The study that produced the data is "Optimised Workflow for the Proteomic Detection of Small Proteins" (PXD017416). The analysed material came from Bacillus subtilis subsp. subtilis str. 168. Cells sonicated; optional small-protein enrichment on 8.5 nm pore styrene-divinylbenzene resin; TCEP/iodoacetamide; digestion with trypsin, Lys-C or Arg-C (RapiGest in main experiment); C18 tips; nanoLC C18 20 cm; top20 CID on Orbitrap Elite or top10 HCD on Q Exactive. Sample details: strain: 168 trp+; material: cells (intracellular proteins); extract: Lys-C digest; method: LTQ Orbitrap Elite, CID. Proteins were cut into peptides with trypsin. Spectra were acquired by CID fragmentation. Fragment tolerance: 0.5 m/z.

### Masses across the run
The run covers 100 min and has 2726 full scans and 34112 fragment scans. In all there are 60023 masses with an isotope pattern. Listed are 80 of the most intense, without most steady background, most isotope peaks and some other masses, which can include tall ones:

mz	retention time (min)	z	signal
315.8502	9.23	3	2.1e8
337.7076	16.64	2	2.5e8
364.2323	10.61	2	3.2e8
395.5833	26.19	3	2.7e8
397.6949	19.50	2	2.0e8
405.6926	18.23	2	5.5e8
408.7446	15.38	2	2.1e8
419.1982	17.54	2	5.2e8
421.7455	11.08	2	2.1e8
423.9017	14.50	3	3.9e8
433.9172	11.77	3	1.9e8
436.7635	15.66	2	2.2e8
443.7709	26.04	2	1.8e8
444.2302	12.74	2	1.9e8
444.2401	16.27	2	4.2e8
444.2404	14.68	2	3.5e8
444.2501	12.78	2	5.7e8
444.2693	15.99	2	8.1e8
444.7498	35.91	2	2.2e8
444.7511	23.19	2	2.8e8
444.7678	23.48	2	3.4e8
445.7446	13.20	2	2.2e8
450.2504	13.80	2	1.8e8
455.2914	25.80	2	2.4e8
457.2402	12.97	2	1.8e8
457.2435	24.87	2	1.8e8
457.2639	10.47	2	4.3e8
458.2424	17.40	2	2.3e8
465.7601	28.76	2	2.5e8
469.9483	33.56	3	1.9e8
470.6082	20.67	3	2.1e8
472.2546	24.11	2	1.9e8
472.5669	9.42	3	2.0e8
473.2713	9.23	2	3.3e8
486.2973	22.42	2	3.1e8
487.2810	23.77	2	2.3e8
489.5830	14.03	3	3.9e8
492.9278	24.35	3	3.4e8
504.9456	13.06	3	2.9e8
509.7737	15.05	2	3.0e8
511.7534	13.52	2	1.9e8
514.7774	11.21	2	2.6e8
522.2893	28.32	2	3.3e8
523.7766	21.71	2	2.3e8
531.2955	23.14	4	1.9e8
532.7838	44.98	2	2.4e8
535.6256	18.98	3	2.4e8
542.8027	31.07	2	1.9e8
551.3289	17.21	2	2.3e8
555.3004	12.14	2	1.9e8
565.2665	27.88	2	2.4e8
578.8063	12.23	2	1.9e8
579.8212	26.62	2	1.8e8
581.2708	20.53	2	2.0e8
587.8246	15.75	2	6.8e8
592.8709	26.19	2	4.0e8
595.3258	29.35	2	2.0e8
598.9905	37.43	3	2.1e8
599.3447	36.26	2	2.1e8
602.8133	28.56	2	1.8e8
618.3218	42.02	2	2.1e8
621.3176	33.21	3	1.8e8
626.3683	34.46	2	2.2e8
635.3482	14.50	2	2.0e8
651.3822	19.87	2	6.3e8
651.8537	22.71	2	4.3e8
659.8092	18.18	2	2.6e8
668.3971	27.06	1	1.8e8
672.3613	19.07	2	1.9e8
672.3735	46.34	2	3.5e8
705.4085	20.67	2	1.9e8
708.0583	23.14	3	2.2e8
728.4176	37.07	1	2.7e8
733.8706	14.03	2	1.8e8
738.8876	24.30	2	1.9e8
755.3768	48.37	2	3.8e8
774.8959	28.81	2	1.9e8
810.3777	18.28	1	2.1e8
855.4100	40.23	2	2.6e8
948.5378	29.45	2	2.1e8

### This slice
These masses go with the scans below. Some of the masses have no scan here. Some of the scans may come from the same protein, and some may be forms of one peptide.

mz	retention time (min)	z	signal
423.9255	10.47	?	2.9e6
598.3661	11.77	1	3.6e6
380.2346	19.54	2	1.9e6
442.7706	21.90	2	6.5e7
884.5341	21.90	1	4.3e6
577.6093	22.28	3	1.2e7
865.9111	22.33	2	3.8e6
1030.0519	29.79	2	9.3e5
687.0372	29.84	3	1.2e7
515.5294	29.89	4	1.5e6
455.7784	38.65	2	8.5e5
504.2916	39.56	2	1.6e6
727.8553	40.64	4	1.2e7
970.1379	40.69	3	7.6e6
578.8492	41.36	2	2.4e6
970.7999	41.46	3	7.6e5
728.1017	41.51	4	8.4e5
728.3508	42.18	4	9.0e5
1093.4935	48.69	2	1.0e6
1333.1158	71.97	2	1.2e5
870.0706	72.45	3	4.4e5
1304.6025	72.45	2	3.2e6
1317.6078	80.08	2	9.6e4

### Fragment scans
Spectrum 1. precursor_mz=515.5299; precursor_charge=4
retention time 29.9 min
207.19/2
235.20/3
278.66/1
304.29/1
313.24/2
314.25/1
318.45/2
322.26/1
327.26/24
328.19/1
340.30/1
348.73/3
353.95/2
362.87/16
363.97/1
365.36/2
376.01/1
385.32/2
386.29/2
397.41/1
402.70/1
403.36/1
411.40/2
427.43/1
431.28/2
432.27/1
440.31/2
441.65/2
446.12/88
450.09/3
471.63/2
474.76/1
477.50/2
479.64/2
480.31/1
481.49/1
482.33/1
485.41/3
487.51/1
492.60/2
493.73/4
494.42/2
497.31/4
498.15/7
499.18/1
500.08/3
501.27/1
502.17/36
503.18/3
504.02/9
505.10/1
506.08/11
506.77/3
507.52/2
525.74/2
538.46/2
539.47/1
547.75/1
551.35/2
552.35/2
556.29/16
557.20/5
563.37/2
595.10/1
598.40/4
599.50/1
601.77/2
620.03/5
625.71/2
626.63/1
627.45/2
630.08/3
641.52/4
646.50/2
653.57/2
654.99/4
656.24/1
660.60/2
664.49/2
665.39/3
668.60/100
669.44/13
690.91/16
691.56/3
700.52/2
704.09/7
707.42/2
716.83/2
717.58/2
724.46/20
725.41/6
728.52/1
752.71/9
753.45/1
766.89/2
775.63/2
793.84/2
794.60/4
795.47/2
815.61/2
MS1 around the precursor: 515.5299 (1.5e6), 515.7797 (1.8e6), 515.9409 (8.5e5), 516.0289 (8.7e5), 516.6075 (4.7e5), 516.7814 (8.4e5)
Peak assignments:
y8^2: 506.08
y10^2 +ID: 620.03
y11^2 +P: 668.60
y11^3: 446.12
y12^2 +A: 704.09
y13^2 +P: 752.71
y13^3: 502.17
b4: 485.41
b5 +A: 556.29
b6^2 +P: 327.26
b7 +A: 724.46
b7^2: 362.87
b5 M+1: 557.20
b7 M+1: 725.41
What it could be:
* NKLEAPAPIDRNIYVMSK [99%]
Protein: Glutamine synthetase (glnA, P12425)

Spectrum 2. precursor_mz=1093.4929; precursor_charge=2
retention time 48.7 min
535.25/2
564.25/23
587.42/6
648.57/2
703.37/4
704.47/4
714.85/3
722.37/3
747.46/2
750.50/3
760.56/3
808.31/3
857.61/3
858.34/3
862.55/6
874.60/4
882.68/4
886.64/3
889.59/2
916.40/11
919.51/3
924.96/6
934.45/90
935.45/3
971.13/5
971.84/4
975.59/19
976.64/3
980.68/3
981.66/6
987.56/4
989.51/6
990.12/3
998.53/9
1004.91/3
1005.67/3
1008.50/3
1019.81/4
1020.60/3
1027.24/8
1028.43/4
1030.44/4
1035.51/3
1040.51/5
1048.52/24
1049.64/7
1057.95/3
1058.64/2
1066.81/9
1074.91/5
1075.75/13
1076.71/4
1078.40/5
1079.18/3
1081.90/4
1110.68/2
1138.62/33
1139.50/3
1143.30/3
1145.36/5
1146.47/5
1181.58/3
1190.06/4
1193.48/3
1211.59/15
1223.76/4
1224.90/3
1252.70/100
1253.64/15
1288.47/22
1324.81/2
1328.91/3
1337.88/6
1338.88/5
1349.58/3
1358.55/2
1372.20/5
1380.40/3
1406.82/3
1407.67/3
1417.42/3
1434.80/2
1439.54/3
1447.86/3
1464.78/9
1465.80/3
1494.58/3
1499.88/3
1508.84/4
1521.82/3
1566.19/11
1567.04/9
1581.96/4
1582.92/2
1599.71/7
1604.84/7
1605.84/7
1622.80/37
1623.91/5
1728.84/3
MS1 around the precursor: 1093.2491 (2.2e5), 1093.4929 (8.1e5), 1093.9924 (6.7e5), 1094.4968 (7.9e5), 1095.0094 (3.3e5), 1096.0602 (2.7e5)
Peak assignments:
y5: 564.25
y7 +GT: 722.37
y9 +PD: 934.45
y10 +N: 1048.52
y11 +Y: 1211.59
y14 +C(+57.02)DI: 1599.71
b5: 587.42
b6 +C(+57.02): 747.46
b7 +D: 862.55
b8 +I: 975.59
b9 +Y: 1138.62
b10 +N: 1252.70
b12 +PD: 1464.78
b13 +G: 1521.82
b14 +T: 1622.80
b17^2 +PFE: 998.53
b18^2 +G: 1027.24
y9-H2O: 916.40
y10-H2O: 1030.44
y11-H2O: 1193.48
b14-H2O: 1604.84
a9: 1110.68
y9 M+1: 935.45
b8 M+1: 976.64
y10 M+1: 1049.64
b9 M+1: 1139.50
b10 M+1: 1253.64
b12 M+1: 1465.80
b14 M+1: 1623.91
What it could be:
* VARFIC(+57.02)DIYNPDGTPFEGD [99%]
Protein: Glutamine synthetase (glnA, P12425)

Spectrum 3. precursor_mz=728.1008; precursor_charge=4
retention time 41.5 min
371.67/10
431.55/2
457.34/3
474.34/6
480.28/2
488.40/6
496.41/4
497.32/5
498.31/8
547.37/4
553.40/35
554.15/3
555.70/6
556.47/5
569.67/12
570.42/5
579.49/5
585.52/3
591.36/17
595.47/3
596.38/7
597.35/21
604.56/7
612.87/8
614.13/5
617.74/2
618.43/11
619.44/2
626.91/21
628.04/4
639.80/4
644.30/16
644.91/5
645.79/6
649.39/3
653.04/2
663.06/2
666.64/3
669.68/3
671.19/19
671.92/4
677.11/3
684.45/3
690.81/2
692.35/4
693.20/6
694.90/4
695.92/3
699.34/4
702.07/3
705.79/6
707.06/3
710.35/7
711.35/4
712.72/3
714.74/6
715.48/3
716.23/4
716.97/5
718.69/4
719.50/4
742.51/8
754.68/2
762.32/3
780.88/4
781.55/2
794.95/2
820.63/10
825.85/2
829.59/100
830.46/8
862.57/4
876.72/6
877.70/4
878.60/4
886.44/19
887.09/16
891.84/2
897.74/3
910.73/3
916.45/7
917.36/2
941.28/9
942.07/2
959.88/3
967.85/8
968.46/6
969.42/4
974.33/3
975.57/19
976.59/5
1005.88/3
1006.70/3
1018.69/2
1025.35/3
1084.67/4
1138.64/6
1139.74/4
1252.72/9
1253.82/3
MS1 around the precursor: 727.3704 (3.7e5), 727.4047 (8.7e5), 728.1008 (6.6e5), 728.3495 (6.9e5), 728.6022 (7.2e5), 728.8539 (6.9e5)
Peak assignments:
y6: 742.51
y6^2: 371.67
y11^2: 644.30
y15^2: 829.59
y15^3: 553.40
y16^2 +N: 886.44
y16^3: 591.36
b4: 474.34
b7 +IC(+57.02)D: 862.57
b8 +I: 975.57
b9 +Y: 1138.64
b10 +N: 1252.72
b10^2: 626.91
y15-H2O^2: 820.63
b9^2 or b5-H2O: 569.67
b8 M+1: 976.59
b9 M+1: 1139.74
b10 M+1: 1253.82
What it could be:
* VARFIC(+57.02)DIYNPDGTPFEGDPRN(+0.98)NLK [45%]
* VARFIC(+57.02)DIYNPDGTPFEGDPRNN(+0.98)LK [40%]
* other [15%]
Protein: Glutamine synthetase (glnA, P12425)

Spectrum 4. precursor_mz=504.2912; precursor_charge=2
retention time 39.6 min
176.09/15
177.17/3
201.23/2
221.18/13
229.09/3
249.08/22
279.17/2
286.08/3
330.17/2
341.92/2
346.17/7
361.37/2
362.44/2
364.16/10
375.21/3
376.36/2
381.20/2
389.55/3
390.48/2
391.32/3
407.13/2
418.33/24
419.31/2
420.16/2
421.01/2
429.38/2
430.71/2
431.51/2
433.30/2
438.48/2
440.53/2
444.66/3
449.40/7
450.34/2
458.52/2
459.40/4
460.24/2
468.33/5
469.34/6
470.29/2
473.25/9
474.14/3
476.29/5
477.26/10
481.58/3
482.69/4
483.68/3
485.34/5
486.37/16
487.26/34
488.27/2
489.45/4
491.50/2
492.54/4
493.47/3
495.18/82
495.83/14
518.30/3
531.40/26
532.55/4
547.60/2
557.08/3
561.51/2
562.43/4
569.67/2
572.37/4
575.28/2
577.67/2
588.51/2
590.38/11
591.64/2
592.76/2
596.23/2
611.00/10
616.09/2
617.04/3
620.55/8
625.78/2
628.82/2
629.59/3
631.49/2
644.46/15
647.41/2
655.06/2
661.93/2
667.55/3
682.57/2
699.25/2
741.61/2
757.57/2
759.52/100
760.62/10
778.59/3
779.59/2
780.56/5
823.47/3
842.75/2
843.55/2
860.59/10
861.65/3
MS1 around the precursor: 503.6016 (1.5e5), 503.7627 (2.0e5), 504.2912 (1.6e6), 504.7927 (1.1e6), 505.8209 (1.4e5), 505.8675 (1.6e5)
Peak assignments:
y3 +TIK: 361.37
y4 +G: 418.33
y5 +L: 531.40
y6 +I: 644.46
y7 +D: 759.52
y8 +T: 860.59
b2 +FT: 249.08
b3 +D: 364.16
b4 +I: 477.26
b5 +L: 590.38
b6 +G: 647.41
b3-H2O: 346.17
b5-H2O: 572.37
a2: 221.18
precursor-H2O^2: 495.18
y4 M+1: 419.31
y5 M+1: 532.55
y7 M+1: 760.62
What it could be:
* FTDILGTIK [99%]
Protein: Glutamine synthetase (glnA, P12425)

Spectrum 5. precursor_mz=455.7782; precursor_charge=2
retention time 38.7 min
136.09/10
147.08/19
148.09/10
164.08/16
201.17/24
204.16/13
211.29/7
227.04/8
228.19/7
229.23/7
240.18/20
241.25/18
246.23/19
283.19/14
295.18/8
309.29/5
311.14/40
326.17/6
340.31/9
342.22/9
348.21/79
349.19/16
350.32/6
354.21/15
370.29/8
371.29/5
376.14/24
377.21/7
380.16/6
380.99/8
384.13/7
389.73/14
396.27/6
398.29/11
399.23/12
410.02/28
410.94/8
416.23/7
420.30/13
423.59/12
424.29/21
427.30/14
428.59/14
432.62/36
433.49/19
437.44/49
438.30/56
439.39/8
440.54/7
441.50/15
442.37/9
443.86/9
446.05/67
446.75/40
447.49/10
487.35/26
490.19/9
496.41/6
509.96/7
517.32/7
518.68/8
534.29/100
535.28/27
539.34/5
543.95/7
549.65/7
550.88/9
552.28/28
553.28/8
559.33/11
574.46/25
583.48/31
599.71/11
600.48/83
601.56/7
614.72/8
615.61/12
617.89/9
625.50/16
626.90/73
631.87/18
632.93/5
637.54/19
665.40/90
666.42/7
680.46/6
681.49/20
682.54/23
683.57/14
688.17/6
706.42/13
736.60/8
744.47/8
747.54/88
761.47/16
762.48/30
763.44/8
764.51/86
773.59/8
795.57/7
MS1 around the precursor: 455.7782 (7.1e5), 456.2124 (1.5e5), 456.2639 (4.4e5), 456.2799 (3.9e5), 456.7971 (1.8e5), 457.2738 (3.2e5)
Peak assignments:
y1 +K: 147.08
y2 +V: 246.23
y4 +GI: 416.23
y5 +A: 487.35
y6 +I: 600.48
y7 +F: 747.54
b1 +(+26.02)-H: 164.08
b2 +F: 311.14
b3 +I: 424.29
b5 +AG: 552.28
b6 +I: 665.40
b7 +V: 764.51
b5-H2O: 534.29
a1: 136.09
a2: 283.19
a3: 396.27
precursor-H2O^2: 446.75
b5-H2O M+1: 535.28
b5 M+1: 553.28
y6 M+1: 601.56
b6 M+1: 666.42
What it could be:
* (+26.02)-HFIAGIVK [85%]
* other [15%]
Protein: Glutamine synthetase (glnA, P12425)

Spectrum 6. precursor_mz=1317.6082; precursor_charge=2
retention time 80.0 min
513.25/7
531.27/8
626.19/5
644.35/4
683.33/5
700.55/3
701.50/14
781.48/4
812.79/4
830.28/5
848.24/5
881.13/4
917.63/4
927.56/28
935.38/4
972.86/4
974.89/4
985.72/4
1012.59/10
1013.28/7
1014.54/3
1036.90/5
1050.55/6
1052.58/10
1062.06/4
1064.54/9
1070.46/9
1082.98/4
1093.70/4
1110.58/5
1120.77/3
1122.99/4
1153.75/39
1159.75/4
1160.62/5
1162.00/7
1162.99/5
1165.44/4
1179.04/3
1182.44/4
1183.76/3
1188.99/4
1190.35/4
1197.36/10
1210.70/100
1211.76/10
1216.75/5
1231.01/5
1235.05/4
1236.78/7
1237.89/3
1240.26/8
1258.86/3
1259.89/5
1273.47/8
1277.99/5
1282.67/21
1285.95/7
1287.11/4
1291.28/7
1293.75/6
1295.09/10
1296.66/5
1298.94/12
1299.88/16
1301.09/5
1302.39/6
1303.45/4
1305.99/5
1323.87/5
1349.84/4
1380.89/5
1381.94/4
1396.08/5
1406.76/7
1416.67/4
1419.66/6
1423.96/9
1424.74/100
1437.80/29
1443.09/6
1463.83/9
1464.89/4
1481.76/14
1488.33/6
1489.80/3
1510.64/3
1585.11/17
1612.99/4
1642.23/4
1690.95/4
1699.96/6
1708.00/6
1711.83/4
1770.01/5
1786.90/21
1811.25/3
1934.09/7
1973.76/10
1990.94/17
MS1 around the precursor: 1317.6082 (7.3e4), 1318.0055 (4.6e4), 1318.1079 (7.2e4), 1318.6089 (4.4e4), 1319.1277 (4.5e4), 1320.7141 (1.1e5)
Peak assignments:
y7: 927.56
y9 +PE: 1153.75
y10 +G: 1210.70
y11 +L: 1323.87
y12 +N: 1437.80
y13 +F: 1585.11
y14 +D: 1699.96
y17 +GFS: 1990.94
y18^2 +L: 1052.58
b4: 531.27
b5 +L: 644.35
b8 +GFS: 935.38
b9 +D: 1050.55
b10 +F: 1197.36
b12 +NL: 1424.74
b13 +G: 1481.76
b15 +PE: 1708.00
y15-NH3: 1770.01
b4-H2O: 513.25
b5-H2O: 626.19
b12-H2O: 1406.76
b13-H2O: 1463.83
y5 or b6: 701.50
y15 or b16-H2O: 1786.90
y10 M+1: 1211.76
b13-H2O M+1: 1464.89
What it could be:
* (+26.02)-EMEDLGFSDFNLGPEPEFFLFK [85%]
* other [15%]
Protein: Glutamine synthetase (glnA, P12425)

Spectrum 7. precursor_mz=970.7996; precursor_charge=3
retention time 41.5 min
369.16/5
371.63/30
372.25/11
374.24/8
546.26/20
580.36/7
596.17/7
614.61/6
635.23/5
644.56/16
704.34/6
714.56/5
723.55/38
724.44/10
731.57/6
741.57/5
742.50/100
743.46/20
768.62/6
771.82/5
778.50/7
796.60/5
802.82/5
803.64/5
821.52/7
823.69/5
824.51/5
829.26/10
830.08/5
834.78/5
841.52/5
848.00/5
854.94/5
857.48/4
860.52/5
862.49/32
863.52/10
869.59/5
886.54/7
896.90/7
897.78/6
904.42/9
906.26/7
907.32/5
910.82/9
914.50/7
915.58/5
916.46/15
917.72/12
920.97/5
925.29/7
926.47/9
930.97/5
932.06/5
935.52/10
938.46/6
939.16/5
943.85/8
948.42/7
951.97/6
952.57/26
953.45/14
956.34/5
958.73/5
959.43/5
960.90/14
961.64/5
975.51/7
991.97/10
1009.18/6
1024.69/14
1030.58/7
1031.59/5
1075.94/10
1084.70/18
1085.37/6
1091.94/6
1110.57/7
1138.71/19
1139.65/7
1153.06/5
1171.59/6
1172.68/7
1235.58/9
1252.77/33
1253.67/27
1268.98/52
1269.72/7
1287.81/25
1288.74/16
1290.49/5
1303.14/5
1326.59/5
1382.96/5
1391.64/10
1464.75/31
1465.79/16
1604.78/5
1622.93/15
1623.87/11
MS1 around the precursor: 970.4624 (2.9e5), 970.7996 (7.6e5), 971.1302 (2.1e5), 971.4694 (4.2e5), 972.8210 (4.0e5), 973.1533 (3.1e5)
Peak assignments:
y6: 742.50
y7 +D: 857.48
y8 +G: 914.50
y11 +PFE: 1287.81
y11^2: 644.56
y13^2 +GT: 723.55
y16^2 +NPD: 886.54
y18^2 +IY: 1024.69
b7: 862.49
b9 +IY: 1138.71
b10 +N: 1252.77
b12 +PD: 1464.75
b14 +GT: 1622.93
b15^2 +P: 860.52
b19^2: 1084.70
b22^2 +PRN(+0.98): 1268.98
y10-H2O: 1172.68
y11-H2O: 1269.72
y3 or b6^2: 374.24
y6 M+1: 743.46
b7 M+1: 863.52
y8 M+1: 915.58
b9 M+1: 1139.65
b10 M+1: 1253.67
y11 M+1: 1288.74
b12 M+1: 1465.79
b14 M+1: 1623.87
What it could be:
* VARFIC(+57.02)DIYNPDGTPFEGDPRN(+0.98)NLK isolated at M+1 [85%]
* other [15%]
Protein: Glutamine synthetase (glnA, P12425)

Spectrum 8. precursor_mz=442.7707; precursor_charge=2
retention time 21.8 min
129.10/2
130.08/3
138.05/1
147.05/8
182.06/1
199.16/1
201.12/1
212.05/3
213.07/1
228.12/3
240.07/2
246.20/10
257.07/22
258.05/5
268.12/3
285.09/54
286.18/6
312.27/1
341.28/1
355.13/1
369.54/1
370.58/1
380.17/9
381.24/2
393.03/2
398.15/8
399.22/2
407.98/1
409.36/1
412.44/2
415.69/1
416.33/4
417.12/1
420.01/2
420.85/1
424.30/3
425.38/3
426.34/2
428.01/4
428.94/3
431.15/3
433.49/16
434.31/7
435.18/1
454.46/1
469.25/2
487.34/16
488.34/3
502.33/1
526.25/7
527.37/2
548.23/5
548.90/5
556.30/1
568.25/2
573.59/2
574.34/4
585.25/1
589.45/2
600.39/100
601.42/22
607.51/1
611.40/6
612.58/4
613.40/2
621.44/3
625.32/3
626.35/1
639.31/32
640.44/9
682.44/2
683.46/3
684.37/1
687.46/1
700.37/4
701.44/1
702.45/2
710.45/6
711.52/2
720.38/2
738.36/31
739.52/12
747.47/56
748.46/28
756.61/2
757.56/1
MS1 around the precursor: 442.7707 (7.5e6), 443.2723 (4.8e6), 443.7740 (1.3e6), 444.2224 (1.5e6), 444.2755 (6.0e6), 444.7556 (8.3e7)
Against scan 5, this peptide measures about 26.02 Da lighter. The peaks in common include that scan's y1, y2, y4, y5, y6 and y7. Moved by the same mass: scan 5's b2 to 285.09, b3 to 398.15, b5 to 526.25, b6 to 639.31, b7 to 738.36.
Peak assignments:
y1 +K: 147.05
y2 +V: 246.20
y4 +GI: 416.33
y5 +A: 487.34
y6 +I: 600.39
y7 +F: 747.47
b2 +HF: 285.09
b3 +I: 398.15
b5 +AG: 526.25
b6 +I: 639.31
b7 +V: 738.36
y1-NH3: 130.08
y2-H2O: 228.12
b3-H2O: 380.17
a2: 257.07
precursor-H2O^2: 433.49
b3-H2O M+1: 381.24
y5 M+1: 488.34
b5 M+1: 527.37
y6 M+1: 601.42
b6 M+1: 640.44
b7 M+1: 739.52
y7 M+1: 748.46
What it could be:
* HFIAGIVK [99%]
Protein: Glutamine synthetase (glnA, P12425)

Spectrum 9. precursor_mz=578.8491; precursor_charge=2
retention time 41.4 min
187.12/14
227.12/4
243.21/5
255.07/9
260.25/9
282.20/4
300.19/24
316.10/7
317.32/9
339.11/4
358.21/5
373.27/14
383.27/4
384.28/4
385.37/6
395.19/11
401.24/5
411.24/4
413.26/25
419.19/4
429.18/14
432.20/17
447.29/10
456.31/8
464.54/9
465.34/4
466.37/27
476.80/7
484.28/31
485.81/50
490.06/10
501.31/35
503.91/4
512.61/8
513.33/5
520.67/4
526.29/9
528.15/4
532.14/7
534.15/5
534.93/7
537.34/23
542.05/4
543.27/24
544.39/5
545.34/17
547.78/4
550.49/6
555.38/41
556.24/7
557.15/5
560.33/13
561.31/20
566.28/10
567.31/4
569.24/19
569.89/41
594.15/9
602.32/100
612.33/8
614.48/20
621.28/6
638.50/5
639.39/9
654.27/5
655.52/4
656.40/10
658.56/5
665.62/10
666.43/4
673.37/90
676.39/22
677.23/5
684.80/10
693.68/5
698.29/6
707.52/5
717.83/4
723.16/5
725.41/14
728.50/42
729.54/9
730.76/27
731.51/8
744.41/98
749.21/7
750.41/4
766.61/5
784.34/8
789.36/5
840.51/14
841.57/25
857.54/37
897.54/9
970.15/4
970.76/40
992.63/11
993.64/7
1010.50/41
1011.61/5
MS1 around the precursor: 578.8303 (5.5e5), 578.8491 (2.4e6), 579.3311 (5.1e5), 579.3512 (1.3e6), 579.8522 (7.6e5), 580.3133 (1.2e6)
Peak assignments:
y2 +IK: 260.25
y3 +G: 317.32
y4 +D: 432.20
y5 +L: 545.34
y6 +G: 602.32
y7 +A: 673.37
y8 +A: 744.41
y9 +L: 857.54
y10 +L: 970.76
y10^2: 485.81
b2 +SV: 187.12
b3 +L: 300.19
b4 +L: 413.26
b5 +A: 484.28
b6 +A: 555.38
b7 +G: 612.33
b8 +L: 725.41
b9 +D: 840.51
b10 +G: 897.54
b11 +I: 1010.50
y2-NH3: 243.21
b3-H2O: 282.20
b4-H2O: 395.19
b5-H2O: 466.37
b6-H2O: 537.34
b8-H2O: 707.52
b11-H2O: 992.63
a5: 456.31
precursor-H2O^2: 569.89
b6 M+1: 556.24
b11-H2O M+1: 993.64
b11 M+1: 1011.61
What it could be:
* SVLLAAGLDGIK [99%]
Protein: Glutamine synthetase (glnA, P12425)

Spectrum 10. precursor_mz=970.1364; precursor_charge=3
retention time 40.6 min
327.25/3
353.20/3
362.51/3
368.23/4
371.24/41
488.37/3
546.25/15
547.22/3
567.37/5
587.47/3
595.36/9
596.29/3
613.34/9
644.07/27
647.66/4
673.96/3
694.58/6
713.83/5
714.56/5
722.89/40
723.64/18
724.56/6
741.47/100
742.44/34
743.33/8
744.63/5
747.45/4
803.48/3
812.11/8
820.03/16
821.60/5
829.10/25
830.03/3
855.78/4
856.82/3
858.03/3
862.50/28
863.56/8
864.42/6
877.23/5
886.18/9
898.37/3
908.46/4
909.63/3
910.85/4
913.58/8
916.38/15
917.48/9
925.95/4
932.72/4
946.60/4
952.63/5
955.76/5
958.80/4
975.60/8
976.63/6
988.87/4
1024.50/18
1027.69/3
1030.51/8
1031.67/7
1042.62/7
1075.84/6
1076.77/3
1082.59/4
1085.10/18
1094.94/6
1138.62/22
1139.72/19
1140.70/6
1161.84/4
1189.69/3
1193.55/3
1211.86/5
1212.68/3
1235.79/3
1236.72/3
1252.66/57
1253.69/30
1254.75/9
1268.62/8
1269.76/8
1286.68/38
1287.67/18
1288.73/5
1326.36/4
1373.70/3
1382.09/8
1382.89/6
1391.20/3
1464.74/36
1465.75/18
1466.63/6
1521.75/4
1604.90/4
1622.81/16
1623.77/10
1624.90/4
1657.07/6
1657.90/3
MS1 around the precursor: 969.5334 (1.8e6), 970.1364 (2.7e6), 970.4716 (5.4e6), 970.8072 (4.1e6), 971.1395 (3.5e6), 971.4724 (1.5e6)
Relative to scan 2, the neutral mass is about 722.42 Da heavier. Shared peaks include that scan's b6, b7, b8, b9, b10, b12, b13 and b14. Moved by the same mass: scan 2's y5 to 1286.68 (y11 here).
Peak assignments:
y4: 488.37
y6 +PR: 741.47
y6^2: 371.24
y8 +GD: 913.58
y9 +E: 1042.62
y10 +F: 1189.69
y10^2: 595.36
y11 +P: 1286.68
y11^2: 644.07
y12^2 +T: 694.58
y13^2 +G: 722.89
y15^2 +PD: 829.10
y16^2 +N: 886.18
b3 +VAR: 327.25
b5 +FI: 587.47
b6 +C(+57.02): 747.45
b7 +D: 862.50
b8 +I: 975.60
b9 +Y: 1138.62
b10 +N: 1252.66
b12 +PD: 1464.74
b13 +G: 1521.75
b14 +T: 1622.81
b24^2: 1382.09
y15-H2O^2: 820.03
y6 M+1: 742.44
b7 M+1: 863.56
b8 M+1: 976.63
b9 M+1: 1139.72
b10 M+1: 1253.69
y11 M+1: 1287.67
b12 M+1: 1465.75
b14 M+1: 1623.77
What it could be:
* VARFIC(+57.02)DIYNPDGTPFEGDPRNNLK [99%]
Protein: Glutamine synthetase (glnA, P12425)

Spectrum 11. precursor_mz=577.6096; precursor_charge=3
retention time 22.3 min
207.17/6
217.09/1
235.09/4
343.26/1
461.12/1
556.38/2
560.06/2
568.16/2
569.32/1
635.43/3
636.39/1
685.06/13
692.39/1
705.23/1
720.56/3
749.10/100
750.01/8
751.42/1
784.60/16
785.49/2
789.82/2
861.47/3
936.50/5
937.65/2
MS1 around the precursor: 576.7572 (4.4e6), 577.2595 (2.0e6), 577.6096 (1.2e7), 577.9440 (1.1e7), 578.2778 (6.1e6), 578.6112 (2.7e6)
Peak assignments:
y10^2: 635.43
y11^2 +V: 685.06
y12^2 +A: 720.56
y13^2 +G: 749.10
y14^2 +A: 784.60
b2 +YA: 235.09
a2: 207.17
What it could be:
* YAGAVRSC(+57.02)DDIQTFK [99%]
Protein: Glutamine synthetase (glnA, P12425)

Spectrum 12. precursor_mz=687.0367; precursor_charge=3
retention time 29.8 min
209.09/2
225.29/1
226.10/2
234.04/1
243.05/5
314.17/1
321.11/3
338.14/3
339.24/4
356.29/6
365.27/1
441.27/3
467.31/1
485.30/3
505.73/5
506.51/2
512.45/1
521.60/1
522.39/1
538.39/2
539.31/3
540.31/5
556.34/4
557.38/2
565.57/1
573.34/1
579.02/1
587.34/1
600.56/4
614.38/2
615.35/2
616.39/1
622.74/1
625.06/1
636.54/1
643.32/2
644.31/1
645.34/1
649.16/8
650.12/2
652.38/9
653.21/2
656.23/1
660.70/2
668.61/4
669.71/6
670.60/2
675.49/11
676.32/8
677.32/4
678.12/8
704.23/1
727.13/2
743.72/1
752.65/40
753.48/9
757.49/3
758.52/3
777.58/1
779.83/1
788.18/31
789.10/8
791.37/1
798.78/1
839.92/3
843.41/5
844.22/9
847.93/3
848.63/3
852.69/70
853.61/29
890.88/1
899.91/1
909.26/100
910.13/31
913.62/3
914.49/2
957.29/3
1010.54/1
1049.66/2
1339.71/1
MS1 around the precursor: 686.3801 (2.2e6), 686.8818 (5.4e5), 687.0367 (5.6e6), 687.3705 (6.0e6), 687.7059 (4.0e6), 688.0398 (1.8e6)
The same neutral mass as scan 1, at another charge and at about the same time. The peaks in common include that scan's b4, b5, y8^2, y11^2 and y13^2.
Peak assignments:
y8^2: 505.73
y11^2 +PID: 668.61
y13^2 +PA: 752.65
y14^2 +A: 788.18
y15^2 +E: 852.69
y16^2 +L: 909.26
y17^3 +K: 649.16
b3 +NKL: 356.29
b4 +E: 485.30
b5 +A: 556.34
b10: 1049.66
b15^2: 847.93
b16^2 +M: 913.62
b17^2 +S: 957.29
y15-H2O^2: 843.41
b2-NH3: 226.10
b3-H2O: 338.14
b3-NH3: 339.24
b5-NH3: 539.31
b5 M+1: 557.38
What it could be:
* NKLEAPAPIDRNIYVMSK [99%]
Protein: Glutamine synthetase (glnA, P12425)

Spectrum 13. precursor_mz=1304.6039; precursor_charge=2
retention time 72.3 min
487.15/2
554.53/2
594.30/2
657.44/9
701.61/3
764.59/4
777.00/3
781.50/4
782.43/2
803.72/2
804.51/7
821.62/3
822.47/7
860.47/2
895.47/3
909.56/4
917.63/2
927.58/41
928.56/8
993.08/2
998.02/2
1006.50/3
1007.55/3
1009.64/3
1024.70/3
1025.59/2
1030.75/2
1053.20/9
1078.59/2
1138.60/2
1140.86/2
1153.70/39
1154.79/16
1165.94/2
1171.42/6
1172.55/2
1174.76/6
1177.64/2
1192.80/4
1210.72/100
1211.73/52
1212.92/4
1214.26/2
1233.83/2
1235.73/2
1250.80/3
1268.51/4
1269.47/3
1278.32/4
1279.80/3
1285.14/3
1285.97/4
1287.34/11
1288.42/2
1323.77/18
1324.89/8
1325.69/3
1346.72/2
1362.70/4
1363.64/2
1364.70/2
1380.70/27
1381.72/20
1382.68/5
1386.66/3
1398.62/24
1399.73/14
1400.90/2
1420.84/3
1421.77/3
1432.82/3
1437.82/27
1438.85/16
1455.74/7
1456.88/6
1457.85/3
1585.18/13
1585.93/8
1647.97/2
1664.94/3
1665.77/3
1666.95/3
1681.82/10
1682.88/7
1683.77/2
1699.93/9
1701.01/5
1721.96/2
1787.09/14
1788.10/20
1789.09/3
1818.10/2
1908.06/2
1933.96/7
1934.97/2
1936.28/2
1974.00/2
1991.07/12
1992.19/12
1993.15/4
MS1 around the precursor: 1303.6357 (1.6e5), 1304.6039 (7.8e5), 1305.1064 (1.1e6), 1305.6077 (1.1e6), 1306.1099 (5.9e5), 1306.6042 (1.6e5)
Relative to scan 6, this peptide measures about 26.01 Da lighter. The peaks in common include scan 6's y7, y9, y10, y11, y12, y14 and y17. Shifted by that mass: scan 6's b10 to 1171.42, b12 to 1398.62, b13 to 1455.74, b15 to 1681.82.
Peak assignments:
y4: 554.53
y5 +F: 701.61
y7 +PE: 927.58
y9 +PE: 1153.70
y10 +G: 1210.72
y11 +L: 1323.77
y12 +N: 1437.82
y14 +DF: 1699.93
y15 +S: 1787.09
y16 +F: 1933.96
y17 +G: 1991.07
y20^2 +EDL: 1174.76
b7: 822.47
b10 +SDF: 1171.42
b12 +NL: 1398.62
b13 +G: 1455.74
b15 +PE: 1681.82
y12-NH3: 1420.84
y17-NH3: 1974.00
b4-H2O: 487.15
b6-H2O: 657.44
b7-H2O: 804.51
b9-H2O: 1006.50
b11-NH3: 1268.51
b12-H2O: 1380.70
y7 M+1: 928.56
b9-H2O M+1: 1007.55
y9 M+1: 1154.79
b10 M+1: 1172.55
y10 M+1: 1211.73
b11-NH3 M+1: 1269.47
y11 M+1: 1324.89
b12-H2O M+1: 1381.72
b12 M+1: 1399.73
y12-NH3 M+1: 1421.77
y12 M+1: 1438.85
b13 M+1: 1456.88
y14 M+1: 1701.01
y16 M+1: 1934.97
y17 M+1: 1992.19
What it could be:
* EMEDLGFSDFNLGPEPEFFLFK [99%]
Protein: Glutamine synthetase (glnA, P12425)

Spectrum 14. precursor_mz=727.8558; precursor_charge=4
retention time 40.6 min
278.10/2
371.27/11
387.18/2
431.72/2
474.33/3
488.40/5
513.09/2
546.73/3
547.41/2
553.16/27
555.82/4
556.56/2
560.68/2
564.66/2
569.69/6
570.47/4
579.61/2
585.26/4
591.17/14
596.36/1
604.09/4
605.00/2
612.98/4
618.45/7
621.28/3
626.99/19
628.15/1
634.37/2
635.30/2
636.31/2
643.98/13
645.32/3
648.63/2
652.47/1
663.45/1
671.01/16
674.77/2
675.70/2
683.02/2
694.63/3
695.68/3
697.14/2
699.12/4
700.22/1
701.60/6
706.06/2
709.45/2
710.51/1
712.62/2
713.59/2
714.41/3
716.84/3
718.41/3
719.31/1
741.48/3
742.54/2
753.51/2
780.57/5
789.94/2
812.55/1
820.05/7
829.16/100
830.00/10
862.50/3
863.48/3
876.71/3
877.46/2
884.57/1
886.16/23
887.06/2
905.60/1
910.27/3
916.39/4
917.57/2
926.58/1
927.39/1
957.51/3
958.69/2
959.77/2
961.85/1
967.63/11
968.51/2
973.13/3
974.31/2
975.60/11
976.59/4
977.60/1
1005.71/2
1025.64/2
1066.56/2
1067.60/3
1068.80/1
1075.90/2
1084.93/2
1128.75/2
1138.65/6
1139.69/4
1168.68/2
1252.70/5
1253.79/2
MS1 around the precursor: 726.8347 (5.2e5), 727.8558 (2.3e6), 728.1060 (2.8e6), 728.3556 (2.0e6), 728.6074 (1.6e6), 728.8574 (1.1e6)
Same neutral mass as scan 10, in a different charge state and at about the same time. Shared peaks include scan 10's b10, y4, y6, y6^2, y11^2, y12^2, y15^2 and y16^2.
Peak assignments:
y4: 488.40
y6 +PR: 741.48
y6^2: 371.27
y11^2: 643.98
y12^2 +T: 694.63
y14^2 +DG: 780.57
y15^2 +P: 829.16
y15^3: 553.16
y16^2 +N: 886.16
y16^3: 591.17
y17^2 +Y: 967.63
b4: 474.33
b7 +IC(+57.02)D: 862.50
b8 +I: 975.60
b9 +Y: 1138.65
b10 +N: 1252.70
b10^2: 626.99
y6 M+1: 742.54
b8 M+1: 976.59
b9 M+1: 1139.69
b10 M+1: 1253.79
What it could be:
* VARFIC(+57.02)DIYNPDGTPFEGDPRNNLK [90%]
Protein: Glutamine synthetase (glnA, P12425)

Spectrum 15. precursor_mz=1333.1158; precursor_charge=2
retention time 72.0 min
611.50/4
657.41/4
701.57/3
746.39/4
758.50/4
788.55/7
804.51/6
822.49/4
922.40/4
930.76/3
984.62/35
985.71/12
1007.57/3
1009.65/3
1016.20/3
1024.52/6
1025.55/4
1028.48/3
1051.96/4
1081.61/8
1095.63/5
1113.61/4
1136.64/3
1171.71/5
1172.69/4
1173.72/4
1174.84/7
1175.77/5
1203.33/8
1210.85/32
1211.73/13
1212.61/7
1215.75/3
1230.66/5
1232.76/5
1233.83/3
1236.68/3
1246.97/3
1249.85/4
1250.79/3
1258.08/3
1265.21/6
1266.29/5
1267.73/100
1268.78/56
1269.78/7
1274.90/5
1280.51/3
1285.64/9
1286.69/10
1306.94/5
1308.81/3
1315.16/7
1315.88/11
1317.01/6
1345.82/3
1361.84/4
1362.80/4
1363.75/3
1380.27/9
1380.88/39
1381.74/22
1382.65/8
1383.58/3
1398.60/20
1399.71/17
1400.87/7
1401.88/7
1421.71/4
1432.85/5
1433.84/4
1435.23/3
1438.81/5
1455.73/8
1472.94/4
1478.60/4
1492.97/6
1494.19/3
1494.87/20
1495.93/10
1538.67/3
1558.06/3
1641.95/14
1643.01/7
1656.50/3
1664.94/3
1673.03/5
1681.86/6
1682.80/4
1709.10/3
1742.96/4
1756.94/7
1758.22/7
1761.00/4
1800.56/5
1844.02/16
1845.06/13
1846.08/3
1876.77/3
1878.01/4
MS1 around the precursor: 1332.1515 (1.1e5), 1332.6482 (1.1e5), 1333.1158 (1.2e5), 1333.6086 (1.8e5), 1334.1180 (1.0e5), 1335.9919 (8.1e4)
Compared with scan 13, this peptide measures about 57.02 Da heavier. Shared peaks include that scan's b7, b10, b12, b13, b15 and y5. Shifted by that mass: scan 13's y7 to 984.62, y9 to 1210.85, y10 to 1267.73, y11 to 1380.88, y12 to 1494.87.
Peak assignments:
y5: 701.57
y7 +PE(+57.02): 984.62
y8 +E: 1113.61
y9 +P: 1210.85
y10 +G: 1267.73
y11 +L: 1380.88
y12 +N: 1494.87
y13 +F: 1641.95
y14 +D: 1756.94
y15 +S: 1844.02
y20^2: 1203.33
b7: 822.49
b9 +SD: 1024.52
b10 +F: 1171.71
b11 +N: 1285.64
b12 +L: 1398.60
b13 +G: 1455.73
b15 +PE: 1681.86
y8-H2O: 1095.63
y11-H2O: 1362.80
b6-H2O: 657.41
b7-H2O: 804.51
y7 M+1: 985.71
b9 M+1: 1025.55
b10 M+1: 1172.69
y9 M+1: 1211.73
y10 M+1: 1268.78
y11 M+1: 1381.74
b12 M+1: 1399.71
y12 M+1: 1495.93
y13 M+1: 1643.01
b15 M+1: 1682.80
y15 M+1: 1845.06
What it could be:
* EMEDLGFSDFNLGPEPE(+57.02)FFLFK [55%]
* EMEDLGFSDFNLGPEPEFFLFK(+57.02) [10%]
* other [35%]
Protein: Glutamine synthetase (glnA, P12425), if the peptide is right

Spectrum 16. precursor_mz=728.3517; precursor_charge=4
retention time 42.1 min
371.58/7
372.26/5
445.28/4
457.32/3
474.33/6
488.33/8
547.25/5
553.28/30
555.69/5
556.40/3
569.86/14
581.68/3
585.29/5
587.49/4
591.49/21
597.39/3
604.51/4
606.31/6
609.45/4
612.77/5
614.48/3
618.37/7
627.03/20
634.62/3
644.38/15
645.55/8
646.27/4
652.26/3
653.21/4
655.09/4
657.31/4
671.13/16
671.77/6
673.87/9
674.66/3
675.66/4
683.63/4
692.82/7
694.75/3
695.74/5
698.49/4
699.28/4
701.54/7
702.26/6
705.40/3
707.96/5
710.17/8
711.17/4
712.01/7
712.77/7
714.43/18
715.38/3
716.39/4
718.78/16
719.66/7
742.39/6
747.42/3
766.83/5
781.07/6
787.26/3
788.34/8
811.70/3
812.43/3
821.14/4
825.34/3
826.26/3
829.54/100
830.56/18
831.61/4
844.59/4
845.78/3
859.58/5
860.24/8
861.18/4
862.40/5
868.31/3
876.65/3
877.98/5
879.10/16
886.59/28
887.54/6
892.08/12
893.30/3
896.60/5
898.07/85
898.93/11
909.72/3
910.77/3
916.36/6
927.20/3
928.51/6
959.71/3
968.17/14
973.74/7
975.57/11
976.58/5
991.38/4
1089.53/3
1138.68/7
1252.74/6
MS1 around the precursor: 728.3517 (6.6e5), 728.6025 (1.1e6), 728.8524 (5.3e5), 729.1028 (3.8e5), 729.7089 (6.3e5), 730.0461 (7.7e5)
Peak assignments:
y6: 742.39
y11^2: 644.38
y15^2: 829.54
y15^3: 553.28
y16^2 +N: 886.59
y16^3: 591.49
y17^2 +Y: 968.17
b4: 474.33
b5 +I: 587.49
b6 +C(+57.02): 747.42
b7 +D: 862.40
b8 +I: 975.57
b9 +Y: 1138.68
b9^2: 569.86
b10 +N: 1252.74
b10^2: 627.03
y13-H2O^2: 714.43
b8 M+1: 976.58
What it could be:
* VARFIC(+57.02)DIYNPDGTPFEGDPRN(+0.98)NLK isolated at M+1 [85%]
* other [15%]
Protein: Glutamine synthetase (glnA, P12425)

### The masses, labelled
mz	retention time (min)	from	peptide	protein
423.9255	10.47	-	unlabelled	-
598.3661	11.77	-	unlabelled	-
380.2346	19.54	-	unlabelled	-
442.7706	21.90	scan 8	HFIAGIVK	glnA
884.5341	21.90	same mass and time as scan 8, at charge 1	HFIAGIVK	glnA
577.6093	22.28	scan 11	YAGAVRSC(+57.02)DDIQTFK	glnA
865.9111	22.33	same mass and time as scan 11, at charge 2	YAGAVRSC(+57.02)DDIQTFK	glnA
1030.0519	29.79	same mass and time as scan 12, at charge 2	NKLEAPAPIDRNIYVMSK	glnA
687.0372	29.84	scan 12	NKLEAPAPIDRNIYVMSK	glnA
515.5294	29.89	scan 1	NKLEAPAPIDRNIYVMSK	glnA
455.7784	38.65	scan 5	(+26.02)-HFIAGIVK	glnA
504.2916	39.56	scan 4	FTDILGTIK	glnA
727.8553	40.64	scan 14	VARFIC(+57.02)DIYNPDGTPFEGDPRNNLK	glnA
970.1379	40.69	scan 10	VARFIC(+57.02)DIYNPDGTPFEGDPRNNLK	glnA
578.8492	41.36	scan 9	SVLLAAGLDGIK	glnA
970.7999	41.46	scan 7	VARFIC(+57.02)DIYNPDGTPFEGDPRN(+0.98)NLK isolated at M+1	glnA
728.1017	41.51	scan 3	VARFIC(+57.02)DIYNPDGTPFEGDPRN(+0.98)NLK (site uncertain)	glnA
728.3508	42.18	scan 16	VARFIC(+57.02)DIYNPDGTPFEGDPRN(+0.98)NLK isolated at M+1	glnA
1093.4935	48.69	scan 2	VARFIC(+57.02)DIYNPDGTPFEGD	glnA
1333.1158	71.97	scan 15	EMEDLGFSDFNLGPEPE(+57.02)FFLFK (uncertain)	glnA, if the peptide is right
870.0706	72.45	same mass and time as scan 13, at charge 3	EMEDLGFSDFNLGPEPEFFLFK	glnA
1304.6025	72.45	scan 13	EMEDLGFSDFNLGPEPEFFLFK	glnA
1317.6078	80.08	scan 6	(+26.02)-EMEDLGFSDFNLGPEPEFFLFK	glnA

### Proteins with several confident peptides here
- Scans 1, 2, 3, 4, 5, 6, 7, 8, 9, 10, 11, 12, 13, 14 and 16: 8 peptides of Glutamine synthetase (glnA, P12425). These scans cover residues 25-33, 89-113, 118-139, 201-215, 273-280 and 348-377 of its 444 residues. Scan 15 may belong here too.